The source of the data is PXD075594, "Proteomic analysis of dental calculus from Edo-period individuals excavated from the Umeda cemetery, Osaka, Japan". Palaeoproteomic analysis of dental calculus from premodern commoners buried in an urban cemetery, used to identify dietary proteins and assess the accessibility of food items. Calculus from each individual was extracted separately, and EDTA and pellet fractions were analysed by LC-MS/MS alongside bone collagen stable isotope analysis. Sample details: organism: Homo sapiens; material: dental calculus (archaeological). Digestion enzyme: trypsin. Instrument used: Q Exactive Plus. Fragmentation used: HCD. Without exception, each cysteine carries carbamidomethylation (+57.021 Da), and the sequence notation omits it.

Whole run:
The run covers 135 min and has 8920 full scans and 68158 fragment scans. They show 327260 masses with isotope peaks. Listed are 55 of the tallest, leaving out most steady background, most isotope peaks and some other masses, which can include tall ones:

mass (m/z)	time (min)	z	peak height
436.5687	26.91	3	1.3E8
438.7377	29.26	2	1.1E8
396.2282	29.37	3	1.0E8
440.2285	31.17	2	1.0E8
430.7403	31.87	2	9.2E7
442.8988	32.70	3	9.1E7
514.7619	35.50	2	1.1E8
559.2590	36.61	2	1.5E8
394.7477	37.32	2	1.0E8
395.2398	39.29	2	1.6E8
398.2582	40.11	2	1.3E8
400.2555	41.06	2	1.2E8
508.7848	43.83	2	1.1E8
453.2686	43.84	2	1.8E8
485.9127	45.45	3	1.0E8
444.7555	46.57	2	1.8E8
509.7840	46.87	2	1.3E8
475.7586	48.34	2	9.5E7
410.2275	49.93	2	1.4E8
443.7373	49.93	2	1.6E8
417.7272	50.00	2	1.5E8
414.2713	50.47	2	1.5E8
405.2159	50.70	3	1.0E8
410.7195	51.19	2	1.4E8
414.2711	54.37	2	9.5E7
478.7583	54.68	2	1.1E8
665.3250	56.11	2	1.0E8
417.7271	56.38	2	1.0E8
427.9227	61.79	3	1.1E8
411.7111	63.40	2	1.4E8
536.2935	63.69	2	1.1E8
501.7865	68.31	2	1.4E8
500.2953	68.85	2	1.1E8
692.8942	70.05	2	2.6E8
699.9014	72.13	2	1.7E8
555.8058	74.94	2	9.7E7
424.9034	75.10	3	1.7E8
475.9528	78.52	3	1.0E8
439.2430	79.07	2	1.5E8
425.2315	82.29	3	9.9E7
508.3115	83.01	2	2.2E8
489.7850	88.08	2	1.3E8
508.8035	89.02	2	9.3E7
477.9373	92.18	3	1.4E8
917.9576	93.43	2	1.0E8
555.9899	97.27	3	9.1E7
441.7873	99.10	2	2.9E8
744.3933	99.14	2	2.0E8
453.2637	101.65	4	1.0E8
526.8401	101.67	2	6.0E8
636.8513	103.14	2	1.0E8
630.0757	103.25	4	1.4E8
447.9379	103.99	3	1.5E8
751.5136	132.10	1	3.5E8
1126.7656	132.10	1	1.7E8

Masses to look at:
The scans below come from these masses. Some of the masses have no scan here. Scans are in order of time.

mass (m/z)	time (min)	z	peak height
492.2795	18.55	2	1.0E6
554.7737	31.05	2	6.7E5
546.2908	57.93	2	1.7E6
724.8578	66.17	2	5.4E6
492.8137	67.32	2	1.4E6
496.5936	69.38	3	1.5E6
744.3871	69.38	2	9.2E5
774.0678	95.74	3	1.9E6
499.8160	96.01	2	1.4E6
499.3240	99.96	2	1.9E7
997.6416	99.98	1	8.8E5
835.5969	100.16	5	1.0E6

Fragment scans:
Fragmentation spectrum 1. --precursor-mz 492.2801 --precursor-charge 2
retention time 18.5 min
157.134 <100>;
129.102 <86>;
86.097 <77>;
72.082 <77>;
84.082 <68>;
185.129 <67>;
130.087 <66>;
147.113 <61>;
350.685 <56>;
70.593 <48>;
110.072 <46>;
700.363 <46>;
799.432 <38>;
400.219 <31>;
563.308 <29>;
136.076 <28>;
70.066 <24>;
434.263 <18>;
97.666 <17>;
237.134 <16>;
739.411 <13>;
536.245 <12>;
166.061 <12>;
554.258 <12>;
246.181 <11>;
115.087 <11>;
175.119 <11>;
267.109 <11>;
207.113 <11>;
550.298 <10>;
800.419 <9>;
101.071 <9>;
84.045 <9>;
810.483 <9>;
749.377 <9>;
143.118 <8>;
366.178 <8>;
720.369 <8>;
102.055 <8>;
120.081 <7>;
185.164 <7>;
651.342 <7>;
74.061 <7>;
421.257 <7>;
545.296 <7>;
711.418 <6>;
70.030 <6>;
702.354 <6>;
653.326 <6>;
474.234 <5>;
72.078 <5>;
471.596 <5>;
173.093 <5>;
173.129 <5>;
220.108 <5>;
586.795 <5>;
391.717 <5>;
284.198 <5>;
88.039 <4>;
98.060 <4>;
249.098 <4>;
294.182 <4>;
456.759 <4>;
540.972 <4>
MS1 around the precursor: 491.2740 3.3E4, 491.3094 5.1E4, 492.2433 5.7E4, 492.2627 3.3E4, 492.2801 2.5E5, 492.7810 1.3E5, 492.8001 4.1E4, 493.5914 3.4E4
Annotated peaks:
y1+ +K 147.11
y2+ +V 246.18
y4+ +TS 434.26
y5+ +E 563.31
y6+ +H 700.36
y6++ 350.69
y7+ +V 799.43
y7++ 400.22
y8++ +I 456.76
b2+ +AI 185.13
b3+ +V 284.20
b4+ +H 421.26
b5+ +E 550.30
b6+ +T 651.34
y1-H2O+ 129.10
y1-NH3+ 130.09
y5-H2O+ 545.30
b7-H2O+ 720.37
a2+ 157.13
int VH 237.13
int HE-H2O 249.10
int HE 267.11
int VHE 366.18
immonium V 72.08
immonium T 74.06
immonium E-H2O 84.05
immonium K-NH3 84.08
immonium L/I 86.10
immonium E 102.06
immonium H 110.07
Top candidate: AIVHETSVK (99%)

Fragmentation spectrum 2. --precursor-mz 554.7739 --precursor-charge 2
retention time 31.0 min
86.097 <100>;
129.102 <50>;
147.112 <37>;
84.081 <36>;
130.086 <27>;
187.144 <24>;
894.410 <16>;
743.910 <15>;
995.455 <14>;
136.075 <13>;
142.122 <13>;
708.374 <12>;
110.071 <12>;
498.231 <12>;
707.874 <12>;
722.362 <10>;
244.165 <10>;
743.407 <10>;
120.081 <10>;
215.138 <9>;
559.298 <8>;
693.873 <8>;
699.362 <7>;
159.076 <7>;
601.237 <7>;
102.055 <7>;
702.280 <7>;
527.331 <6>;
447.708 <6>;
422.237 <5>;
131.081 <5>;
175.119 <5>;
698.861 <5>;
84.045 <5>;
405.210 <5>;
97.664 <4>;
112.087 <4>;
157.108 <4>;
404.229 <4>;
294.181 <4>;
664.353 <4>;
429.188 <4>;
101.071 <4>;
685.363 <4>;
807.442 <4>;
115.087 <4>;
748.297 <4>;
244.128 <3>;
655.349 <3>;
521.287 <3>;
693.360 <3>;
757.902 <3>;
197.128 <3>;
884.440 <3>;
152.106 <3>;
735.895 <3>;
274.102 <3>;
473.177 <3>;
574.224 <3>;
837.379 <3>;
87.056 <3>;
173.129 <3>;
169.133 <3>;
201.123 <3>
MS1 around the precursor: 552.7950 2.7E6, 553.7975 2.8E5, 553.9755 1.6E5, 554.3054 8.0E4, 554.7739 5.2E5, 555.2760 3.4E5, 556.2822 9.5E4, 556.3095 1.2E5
Annotated peaks:
y1+ +K 147.11
y2+ +F 294.18
y3+ +Q 422.24
y4+ +H 559.30
y5+ +Y 722.36
y6+ +D 837.38
y7+ +G 894.41
y7++ 447.71
y8+ +T 995.46
y8++ 498.23
b2+ +IT 215.14
y1-H2O+ 129.10
y1-NH3+ 130.09
y3-H2O+ 404.23
y3-NH3+ 405.21
b2-H2O+ 197.13
a2+ 187.14
a3+ 244.17
int TG-CO 131.08
int TG 159.08
int TGD 274.10
int YHQ 429.19
int GDYH 473.18
immonium Q-NH3 84.05
immonium K-NH3 84.08
immonium L/I 86.10
immonium Q 101.07
immonium H 110.07
immonium F 120.08
immonium Y 136.08
Top candidate: ITGDYHQFK (99%)

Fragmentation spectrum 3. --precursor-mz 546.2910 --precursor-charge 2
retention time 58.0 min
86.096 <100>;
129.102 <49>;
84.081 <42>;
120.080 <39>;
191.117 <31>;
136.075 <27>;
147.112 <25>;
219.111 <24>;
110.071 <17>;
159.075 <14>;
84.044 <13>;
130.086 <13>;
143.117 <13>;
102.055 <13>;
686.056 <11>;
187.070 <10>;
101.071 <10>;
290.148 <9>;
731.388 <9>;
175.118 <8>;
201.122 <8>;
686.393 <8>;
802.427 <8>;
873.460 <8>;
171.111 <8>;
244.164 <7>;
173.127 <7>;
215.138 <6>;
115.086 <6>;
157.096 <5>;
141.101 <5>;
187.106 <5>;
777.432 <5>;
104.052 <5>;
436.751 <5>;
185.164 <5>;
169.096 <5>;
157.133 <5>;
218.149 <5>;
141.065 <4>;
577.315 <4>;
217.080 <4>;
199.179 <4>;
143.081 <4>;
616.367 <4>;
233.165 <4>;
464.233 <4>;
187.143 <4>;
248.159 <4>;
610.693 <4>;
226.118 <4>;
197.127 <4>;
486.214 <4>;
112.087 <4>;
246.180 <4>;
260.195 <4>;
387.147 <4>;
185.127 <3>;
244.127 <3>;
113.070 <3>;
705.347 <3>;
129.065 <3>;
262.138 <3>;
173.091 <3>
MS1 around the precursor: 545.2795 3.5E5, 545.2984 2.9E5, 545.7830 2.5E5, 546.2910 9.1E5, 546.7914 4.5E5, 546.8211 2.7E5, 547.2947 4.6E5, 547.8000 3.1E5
Annotated peaks:
y1+ +K 147.11
y2+ +V 246.18
y6+ 616.37
y7+ +D 731.39
y8+ +A 802.43
y9+ +A 873.46
b2+ +AF 219.11
b3+ +A 290.15
y1-H2O+ 129.10
y1-NH3+ 130.09
a2+ 191.12
int ADAE 387.15
immonium E-H2O 84.04
immonium K-NH3 84.08
immonium E 102.06
immonium F 120.08
Top candidate: AFAADAEAVVK (99%)

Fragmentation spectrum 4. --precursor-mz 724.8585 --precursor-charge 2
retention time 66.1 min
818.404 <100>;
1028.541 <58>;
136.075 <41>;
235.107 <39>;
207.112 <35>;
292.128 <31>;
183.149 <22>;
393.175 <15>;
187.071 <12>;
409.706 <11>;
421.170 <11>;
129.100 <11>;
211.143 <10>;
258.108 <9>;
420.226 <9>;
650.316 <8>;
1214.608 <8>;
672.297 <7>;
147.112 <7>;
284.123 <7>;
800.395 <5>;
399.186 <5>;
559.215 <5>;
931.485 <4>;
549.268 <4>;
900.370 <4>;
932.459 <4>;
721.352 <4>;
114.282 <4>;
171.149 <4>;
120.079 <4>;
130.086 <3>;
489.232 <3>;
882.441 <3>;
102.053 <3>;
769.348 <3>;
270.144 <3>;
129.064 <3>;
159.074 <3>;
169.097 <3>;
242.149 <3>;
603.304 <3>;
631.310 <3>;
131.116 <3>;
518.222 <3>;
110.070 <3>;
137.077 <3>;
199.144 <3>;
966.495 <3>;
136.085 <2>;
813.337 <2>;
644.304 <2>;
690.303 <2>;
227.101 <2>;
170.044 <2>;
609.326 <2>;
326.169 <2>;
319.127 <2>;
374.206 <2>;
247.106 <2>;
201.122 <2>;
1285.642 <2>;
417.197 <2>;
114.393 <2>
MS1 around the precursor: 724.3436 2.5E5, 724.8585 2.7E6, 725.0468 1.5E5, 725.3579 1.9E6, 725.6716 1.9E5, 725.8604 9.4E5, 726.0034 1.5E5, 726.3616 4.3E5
Annotated peaks:
y1+ +K 147.11
y3+ +CL 420.23
y4+ +E 549.27
y5+ +T 650.32
y6+ +A 721.35
y7+ +P 818.40
y7++ 409.71
y8+ +I 931.49
y9+ +P 1028.54
y11+ +GE 1214.61
y12+ +A 1285.64
b2+ +YA 235.11
b3+ +G 292.13
b4+ +E 421.17
b5+ +P 518.22
b6+ +I 631.31
y1-H2O+ 129.10
y1-NH3+ 130.09
y7-H2O+ 800.40
a2+ 207.11
a4+ 393.18
int AG 129.06
int GE-CO 159.07
int PA 169.10
int PI-CO 183.15
int GE 187.07
int PI 211.14
int EP 227.10
int AGE 258.11
int PAT 270.14
int GEP 284.12
int PATE 399.19
int PATEC 559.22
int PIPATE 609.33
int PATECL 672.30
immonium E 102.05
immonium Y 136.08
immonium Y M+1 137.08
Top candidate: YAGEPIPATECLK (99%)

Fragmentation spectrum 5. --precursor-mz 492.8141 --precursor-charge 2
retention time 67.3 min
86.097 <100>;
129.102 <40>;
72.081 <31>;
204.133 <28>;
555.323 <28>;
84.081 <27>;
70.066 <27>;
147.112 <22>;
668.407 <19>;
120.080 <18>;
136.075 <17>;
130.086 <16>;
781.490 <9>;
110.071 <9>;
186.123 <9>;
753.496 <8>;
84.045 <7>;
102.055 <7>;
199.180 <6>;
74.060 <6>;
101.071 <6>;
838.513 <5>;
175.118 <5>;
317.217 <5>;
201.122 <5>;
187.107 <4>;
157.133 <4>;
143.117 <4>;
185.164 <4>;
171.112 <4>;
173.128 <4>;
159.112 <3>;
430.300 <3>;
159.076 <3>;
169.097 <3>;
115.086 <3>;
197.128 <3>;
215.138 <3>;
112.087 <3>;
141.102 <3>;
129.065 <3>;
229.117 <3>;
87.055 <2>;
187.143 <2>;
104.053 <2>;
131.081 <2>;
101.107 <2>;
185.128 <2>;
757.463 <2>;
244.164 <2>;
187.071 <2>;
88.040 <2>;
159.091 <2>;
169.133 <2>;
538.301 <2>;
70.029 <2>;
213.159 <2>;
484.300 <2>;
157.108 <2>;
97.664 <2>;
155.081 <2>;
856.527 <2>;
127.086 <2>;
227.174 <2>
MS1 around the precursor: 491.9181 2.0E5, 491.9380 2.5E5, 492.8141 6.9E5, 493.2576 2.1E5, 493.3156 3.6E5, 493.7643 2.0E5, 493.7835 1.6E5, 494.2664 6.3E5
Annotated peaks:
y1+ +K 147.11
y2+ +G 204.13
y3+ +L 317.22
y4+ +L 430.30
b5+ 555.32
b6+ +L 668.41
b7+ +L 781.49
b8+ +G 838.51
y1-H2O+ 129.10
y1-NH3+ 130.09
y2-H2O+ 186.12
y2-NH3+ 187.11
b5-NH3+ 538.30
a7+ 753.50
precursor-NH3++ 484.30
int LG-CO 143.12
int LA-CO 157.13
int AN[+0.9840]-CO 159.08
int LG 171.11
int LA 185.13
int VL-CO 185.16
int AN[+0.9840] 187.07
int LL-CO 199.18
int N[+0.9840]L-CO 201.12
int VL 213.16
int LL 227.17
int N[+0.9840]L 229.12
immonium V 72.08
immonium K-NH3 84.08
immonium L/I 86.10
immonium K 101.11
immonium R-NH3 112.09
Top candidate: RVLAN[+0.9840]LLGK (90%)

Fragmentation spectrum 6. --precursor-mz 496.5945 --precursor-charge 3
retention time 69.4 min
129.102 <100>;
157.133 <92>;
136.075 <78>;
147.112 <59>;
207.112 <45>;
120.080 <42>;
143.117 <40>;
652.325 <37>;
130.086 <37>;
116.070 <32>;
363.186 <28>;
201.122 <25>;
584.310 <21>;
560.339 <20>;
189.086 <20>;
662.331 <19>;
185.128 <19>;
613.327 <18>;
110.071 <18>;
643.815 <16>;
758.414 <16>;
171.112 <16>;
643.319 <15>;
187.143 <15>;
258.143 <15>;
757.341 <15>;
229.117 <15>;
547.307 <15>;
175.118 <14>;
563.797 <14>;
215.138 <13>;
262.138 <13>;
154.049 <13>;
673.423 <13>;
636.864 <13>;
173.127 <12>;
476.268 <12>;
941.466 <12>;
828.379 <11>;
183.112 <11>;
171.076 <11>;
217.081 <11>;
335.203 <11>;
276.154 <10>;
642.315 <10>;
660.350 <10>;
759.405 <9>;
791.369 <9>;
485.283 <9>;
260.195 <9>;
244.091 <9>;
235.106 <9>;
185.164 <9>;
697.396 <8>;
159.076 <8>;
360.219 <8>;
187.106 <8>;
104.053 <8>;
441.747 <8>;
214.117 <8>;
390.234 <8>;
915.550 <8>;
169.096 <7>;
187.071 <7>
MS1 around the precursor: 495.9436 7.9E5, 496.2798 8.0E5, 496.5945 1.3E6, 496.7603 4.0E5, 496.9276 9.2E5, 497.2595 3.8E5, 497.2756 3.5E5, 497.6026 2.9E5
Annotated peaks:
y1+ +K 147.11
y2+ +E 276.15
y3+ +S 363.19
y4+ +L 476.27
y5+ +A 547.31
y6+ +D 662.33
y7+ +E 791.37
y11++ 652.33
b2+ +AI 185.13
b5+ +QRD 584.31
b6+ +I 697.40
b8+ +ED 941.47
y1-H2O+ 129.10
y1-NH3+ 130.09
y2-H2O+ 258.14
y11-H2O++ 643.32
y11-NH3++ 643.82
a2+ 157.13
Top candidate: AIQRDIEDALSEK (99%)
Likely interfering peptide: VNEEVEIIGIKDK, 3+, precursor 495.94. Ions: b2+ 214.12, y2+ 262.14, y3+ 390.23, y5+ 560.34, y6+ 673.42, y8+ 915.55

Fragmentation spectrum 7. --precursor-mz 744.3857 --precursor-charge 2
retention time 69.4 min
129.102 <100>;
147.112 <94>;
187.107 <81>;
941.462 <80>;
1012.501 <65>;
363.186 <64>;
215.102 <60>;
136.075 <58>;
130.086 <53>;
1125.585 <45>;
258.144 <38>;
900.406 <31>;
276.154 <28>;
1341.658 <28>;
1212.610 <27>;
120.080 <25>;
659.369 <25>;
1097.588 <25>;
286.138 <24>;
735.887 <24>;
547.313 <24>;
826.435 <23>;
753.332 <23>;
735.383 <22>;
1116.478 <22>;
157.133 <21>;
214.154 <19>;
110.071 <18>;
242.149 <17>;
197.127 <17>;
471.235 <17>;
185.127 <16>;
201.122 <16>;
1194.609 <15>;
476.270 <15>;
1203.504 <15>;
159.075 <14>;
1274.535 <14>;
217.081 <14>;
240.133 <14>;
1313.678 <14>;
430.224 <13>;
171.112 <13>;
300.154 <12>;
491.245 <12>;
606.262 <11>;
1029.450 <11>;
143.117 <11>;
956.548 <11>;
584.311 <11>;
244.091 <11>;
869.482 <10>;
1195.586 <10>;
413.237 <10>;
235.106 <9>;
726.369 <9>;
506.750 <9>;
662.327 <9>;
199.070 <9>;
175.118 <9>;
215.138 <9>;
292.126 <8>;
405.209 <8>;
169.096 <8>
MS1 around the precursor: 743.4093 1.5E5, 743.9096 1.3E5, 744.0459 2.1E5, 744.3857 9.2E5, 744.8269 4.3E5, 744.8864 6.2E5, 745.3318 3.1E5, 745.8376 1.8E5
Same neutral mass as scan 6, at another charge and at about the same time. The peaks in common include that scan's b2+, b5+, b8+, y1+, y2+, y3+, y4+ and y6+.
Annotated peaks:
y1+ +K 147.11
y2+ +E 276.15
y3+ +S 363.19
y4+ +L 476.27
y6+ +DA 662.33
b2+ +AI 185.13
b5+ +QRD 584.31
b7+ +IE 826.44
b8+ +D 941.46
b8++ 471.24
b9+ +A 1012.50
b9++ 506.75
b10+ +L 1125.59
b11+ +S 1212.61
b12+ +E 1341.66
y1-H2O+ 129.10
y1-NH3+ 130.09
y2-H2O+ 258.14
b7-NH3++ 405.21
b11-H2O+ 1194.61
b11-NH3+ 1195.59
a2+ 157.13
a10+ 1097.59
precursor-H2O++ 735.38
int SE-H2O 199.07
int LS 201.12
int IQ-CO 214.15
int SE 217.08
int IQ 242.15
int DAL 300.15
precursor-H2O++ M+1 735.89
Top candidate: AIQRDIEDALSEK (99%)

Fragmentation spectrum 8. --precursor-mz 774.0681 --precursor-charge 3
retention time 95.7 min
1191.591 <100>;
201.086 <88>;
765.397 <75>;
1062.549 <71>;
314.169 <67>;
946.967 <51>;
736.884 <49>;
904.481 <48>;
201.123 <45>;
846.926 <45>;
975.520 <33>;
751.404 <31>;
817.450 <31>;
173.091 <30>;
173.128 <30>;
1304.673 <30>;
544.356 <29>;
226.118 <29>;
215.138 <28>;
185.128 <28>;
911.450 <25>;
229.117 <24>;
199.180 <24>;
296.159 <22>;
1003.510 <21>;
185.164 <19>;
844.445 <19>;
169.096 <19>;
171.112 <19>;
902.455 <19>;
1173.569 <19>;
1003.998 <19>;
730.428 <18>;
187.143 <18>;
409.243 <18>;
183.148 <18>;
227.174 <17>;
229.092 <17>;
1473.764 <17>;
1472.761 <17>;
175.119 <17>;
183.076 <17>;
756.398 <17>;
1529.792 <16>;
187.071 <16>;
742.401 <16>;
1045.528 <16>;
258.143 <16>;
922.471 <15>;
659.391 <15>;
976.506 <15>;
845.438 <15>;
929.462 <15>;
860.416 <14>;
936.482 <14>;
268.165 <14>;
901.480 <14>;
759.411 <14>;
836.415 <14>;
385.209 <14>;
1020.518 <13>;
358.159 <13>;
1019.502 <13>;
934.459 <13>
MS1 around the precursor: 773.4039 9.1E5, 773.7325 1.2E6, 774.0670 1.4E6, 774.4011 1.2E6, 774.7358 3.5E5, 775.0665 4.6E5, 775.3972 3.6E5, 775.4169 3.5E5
Annotated peaks:
y5+ 544.36
y8+ +SAD 817.45
y9+ +S 904.48
y10+ +A 975.52
y11+ +S 1062.55
y12+ +E 1191.59
y13+ +I 1304.67
y15+ +PA 1472.76
y15++ 736.88
y16+ +G 1529.79
y16++ 765.40
y17++ +Y 846.93
y18++ +E 911.45
y19++ +A 946.97
y20++ +L 1003.51
b2+ +EA 201.09
b3+ +L 314.17
y2-NH3+ 201.12
y11-NH3+ 1045.53
y12-H2O+ 1173.57
y16-H2O++ 756.40
b2-H2O+ 183.08
b3-H2O+ 296.16
b4-H2O+ 409.24
a2+ 173.09
int PA 169.10
int VA 171.11
int AL 185.13
int AD 187.07
int LL-CO 199.18
int GPA 226.12
int LL 227.17
y15+ M+1 1473.76
Top candidate: EALLAEYGPAIESASSADVARAK isolated at M+1 (99%)

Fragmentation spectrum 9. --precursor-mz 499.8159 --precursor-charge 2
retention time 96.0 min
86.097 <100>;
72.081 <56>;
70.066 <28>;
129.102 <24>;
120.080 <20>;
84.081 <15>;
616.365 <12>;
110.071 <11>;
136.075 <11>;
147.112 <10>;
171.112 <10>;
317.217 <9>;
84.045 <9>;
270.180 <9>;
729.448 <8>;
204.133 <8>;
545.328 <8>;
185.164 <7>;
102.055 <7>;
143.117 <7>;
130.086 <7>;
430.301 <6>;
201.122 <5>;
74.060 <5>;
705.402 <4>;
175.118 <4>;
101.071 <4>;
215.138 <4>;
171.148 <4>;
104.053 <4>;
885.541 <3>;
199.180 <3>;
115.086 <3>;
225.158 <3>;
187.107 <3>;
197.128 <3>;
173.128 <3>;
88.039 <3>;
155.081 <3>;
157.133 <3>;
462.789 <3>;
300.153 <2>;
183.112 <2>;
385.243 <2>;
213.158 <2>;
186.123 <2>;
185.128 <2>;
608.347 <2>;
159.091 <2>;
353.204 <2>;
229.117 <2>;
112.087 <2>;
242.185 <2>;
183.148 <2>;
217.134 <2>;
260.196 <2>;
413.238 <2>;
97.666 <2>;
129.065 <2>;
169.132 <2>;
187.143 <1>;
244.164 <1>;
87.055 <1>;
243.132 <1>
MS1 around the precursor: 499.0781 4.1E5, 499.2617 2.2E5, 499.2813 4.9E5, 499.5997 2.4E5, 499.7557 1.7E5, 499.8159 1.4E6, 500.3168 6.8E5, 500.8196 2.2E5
Annotated peaks:
y1+ +K 147.11
y2+ +G 204.13
y3+ +L 317.22
y4+ +L 430.30
y5+ +N[+0.9840] 545.33
y6+ +A 616.37
y7+ +I 729.45
y9+ +GV 885.54
b2+ +LG 171.11
b3+ +V 270.18
y1-H2O+ 129.10
y1-NH3+ 130.09
y2-H2O+ 186.12
y2-NH3+ 187.11
a2+ 143.12
a3+ 242.19
int IA-CO 157.13
int IA 185.13
int VI-CO 185.16
int N[+0.9840]L-CO 201.12
int VI 213.16
int N[+0.9840]L 229.12
int IAN[+0.9840] 300.15
int IAN[+0.9840]L 413.24
immonium V 72.08
immonium K-NH3 84.08
immonium L/I 86.10
Top candidate: LGVIAN[+0.9840]LLGK (99%)

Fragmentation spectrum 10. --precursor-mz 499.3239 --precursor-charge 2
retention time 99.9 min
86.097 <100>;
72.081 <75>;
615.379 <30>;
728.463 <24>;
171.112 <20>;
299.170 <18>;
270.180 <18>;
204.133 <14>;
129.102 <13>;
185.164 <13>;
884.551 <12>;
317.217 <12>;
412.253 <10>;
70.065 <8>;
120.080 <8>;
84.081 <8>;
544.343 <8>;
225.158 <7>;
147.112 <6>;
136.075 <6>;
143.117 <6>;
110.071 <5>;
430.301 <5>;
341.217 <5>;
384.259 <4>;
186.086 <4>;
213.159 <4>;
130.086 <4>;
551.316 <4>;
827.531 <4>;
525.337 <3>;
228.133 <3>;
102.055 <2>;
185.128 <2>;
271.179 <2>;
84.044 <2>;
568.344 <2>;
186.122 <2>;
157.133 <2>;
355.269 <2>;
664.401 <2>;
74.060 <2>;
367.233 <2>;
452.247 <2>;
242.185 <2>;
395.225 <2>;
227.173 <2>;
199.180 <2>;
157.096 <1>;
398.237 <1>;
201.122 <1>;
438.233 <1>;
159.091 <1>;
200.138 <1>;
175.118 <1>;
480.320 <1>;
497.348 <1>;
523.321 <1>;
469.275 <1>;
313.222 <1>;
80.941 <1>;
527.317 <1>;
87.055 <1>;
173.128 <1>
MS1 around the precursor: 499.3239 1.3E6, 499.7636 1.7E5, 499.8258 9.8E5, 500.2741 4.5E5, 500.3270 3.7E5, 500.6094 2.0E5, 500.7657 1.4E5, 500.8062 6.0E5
Against scan 9, this peptide measures about 0.98 Da lighter. The peaks in common include scan 9's b2+, b3+, y1+, y2+, y3+ and y4+. Moved by the same mass: that scan's y5+ to 544.34, y6+ to 615.38, y7+ to 728.46, y9+ to 884.55.
Annotated peaks:
y1+ +K 147.11
y2+ +G 204.13
y3+ +L 317.22
y4+ +L 430.30
y5+ +N 544.34
y6+ +A 615.38
y7+ +I 728.46
y8+ +V 827.53
y9+ +G 884.55
b2+ +LG 171.11
b3+ +V 270.18
b6+ +IAN 568.34
y1-H2O+ 129.10
y1-NH3+ 130.09
y2-H2O+ 186.12
y5-NH3+ 527.32
b6-NH3+ 551.32
b7-NH3+ 664.40
a2+ 143.12
a3+ 242.19
int GV 157.10
int IA-CO 157.13
int IA 185.13
int VI-CO 185.16
int AN 186.09
int LL-CO 199.18
int NL-CO 200.14
int VI 213.16
int LL 227.17
int NL 228.13
int IAN 299.17
int NLL 341.22
int VIAN 398.24
int IANL 412.25
immonium V 72.08
immonium K-NH3 84.08
immonium L/I 86.10
immonium N 87.06
Top candidate: LGVIANLLGK (99%)

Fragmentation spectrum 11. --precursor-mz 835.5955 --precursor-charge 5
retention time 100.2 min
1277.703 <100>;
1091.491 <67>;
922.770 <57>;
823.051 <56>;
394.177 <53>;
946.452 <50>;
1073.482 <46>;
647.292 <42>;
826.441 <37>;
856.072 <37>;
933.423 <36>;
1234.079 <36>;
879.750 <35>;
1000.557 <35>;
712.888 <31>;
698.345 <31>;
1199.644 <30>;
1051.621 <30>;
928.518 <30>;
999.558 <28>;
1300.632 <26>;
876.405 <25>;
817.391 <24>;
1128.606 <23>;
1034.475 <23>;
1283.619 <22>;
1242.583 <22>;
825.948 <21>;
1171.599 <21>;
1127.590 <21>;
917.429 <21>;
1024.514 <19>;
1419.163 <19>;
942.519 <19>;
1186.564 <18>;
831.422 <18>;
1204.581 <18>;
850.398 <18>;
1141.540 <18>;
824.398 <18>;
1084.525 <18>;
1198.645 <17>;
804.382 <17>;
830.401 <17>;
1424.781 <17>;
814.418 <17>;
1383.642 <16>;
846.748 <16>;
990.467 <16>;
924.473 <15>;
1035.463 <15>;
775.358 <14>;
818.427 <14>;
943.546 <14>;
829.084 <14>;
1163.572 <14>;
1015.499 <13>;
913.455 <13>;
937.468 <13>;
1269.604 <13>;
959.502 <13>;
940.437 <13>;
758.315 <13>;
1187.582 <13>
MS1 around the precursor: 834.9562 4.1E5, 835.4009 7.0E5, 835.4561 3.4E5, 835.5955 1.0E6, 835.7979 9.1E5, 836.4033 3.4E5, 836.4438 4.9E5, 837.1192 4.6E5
Annotated peaks:
y6+ 647.29
y7+ +Q 775.36
y8+ +T 876.41
y9+ +G 933.42
y10+ +T 1034.48
y11+ +G 1091.49
y12+ +I 1204.58
b18++ 1141.54
b20++ +QG 1234.08
b20+++ 823.05
b21++ +V 1283.62
b21+++ 856.07
b22+++ +A 879.75
b23++ +E 1383.64
b23+++ 922.77
b24++ +A 1419.16
b24+++ 946.45
y11-H2O+ 1073.48
y12-H2O+ 1186.56
Top candidate: FHSEVFGWRELHREVNEEQGVAEAMIGTGTQGEENAK isolated at M+2 (90%)

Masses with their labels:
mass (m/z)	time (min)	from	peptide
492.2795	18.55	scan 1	AIVHETSVK
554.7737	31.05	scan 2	ITGDYHQFK
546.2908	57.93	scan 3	AFAADAEAVVK
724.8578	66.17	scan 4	YAGEPIPATECLK
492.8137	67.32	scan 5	RVLAN[+0.9840]LLGK
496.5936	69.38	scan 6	AIQRDIEDALSEK
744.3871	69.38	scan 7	AIQRDIEDALSEK
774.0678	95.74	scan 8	EALLAEYGPAIESASSADVARAK isolated at M+1
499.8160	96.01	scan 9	LGVIAN[+0.9840]LLGK
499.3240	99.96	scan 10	LGVIANLLGK
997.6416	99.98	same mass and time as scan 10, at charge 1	LGVIANLLGK
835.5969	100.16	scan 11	FHSEVFGWRELHREVNEEQGVAEAMIGTGTQGEENAK isolated at M+2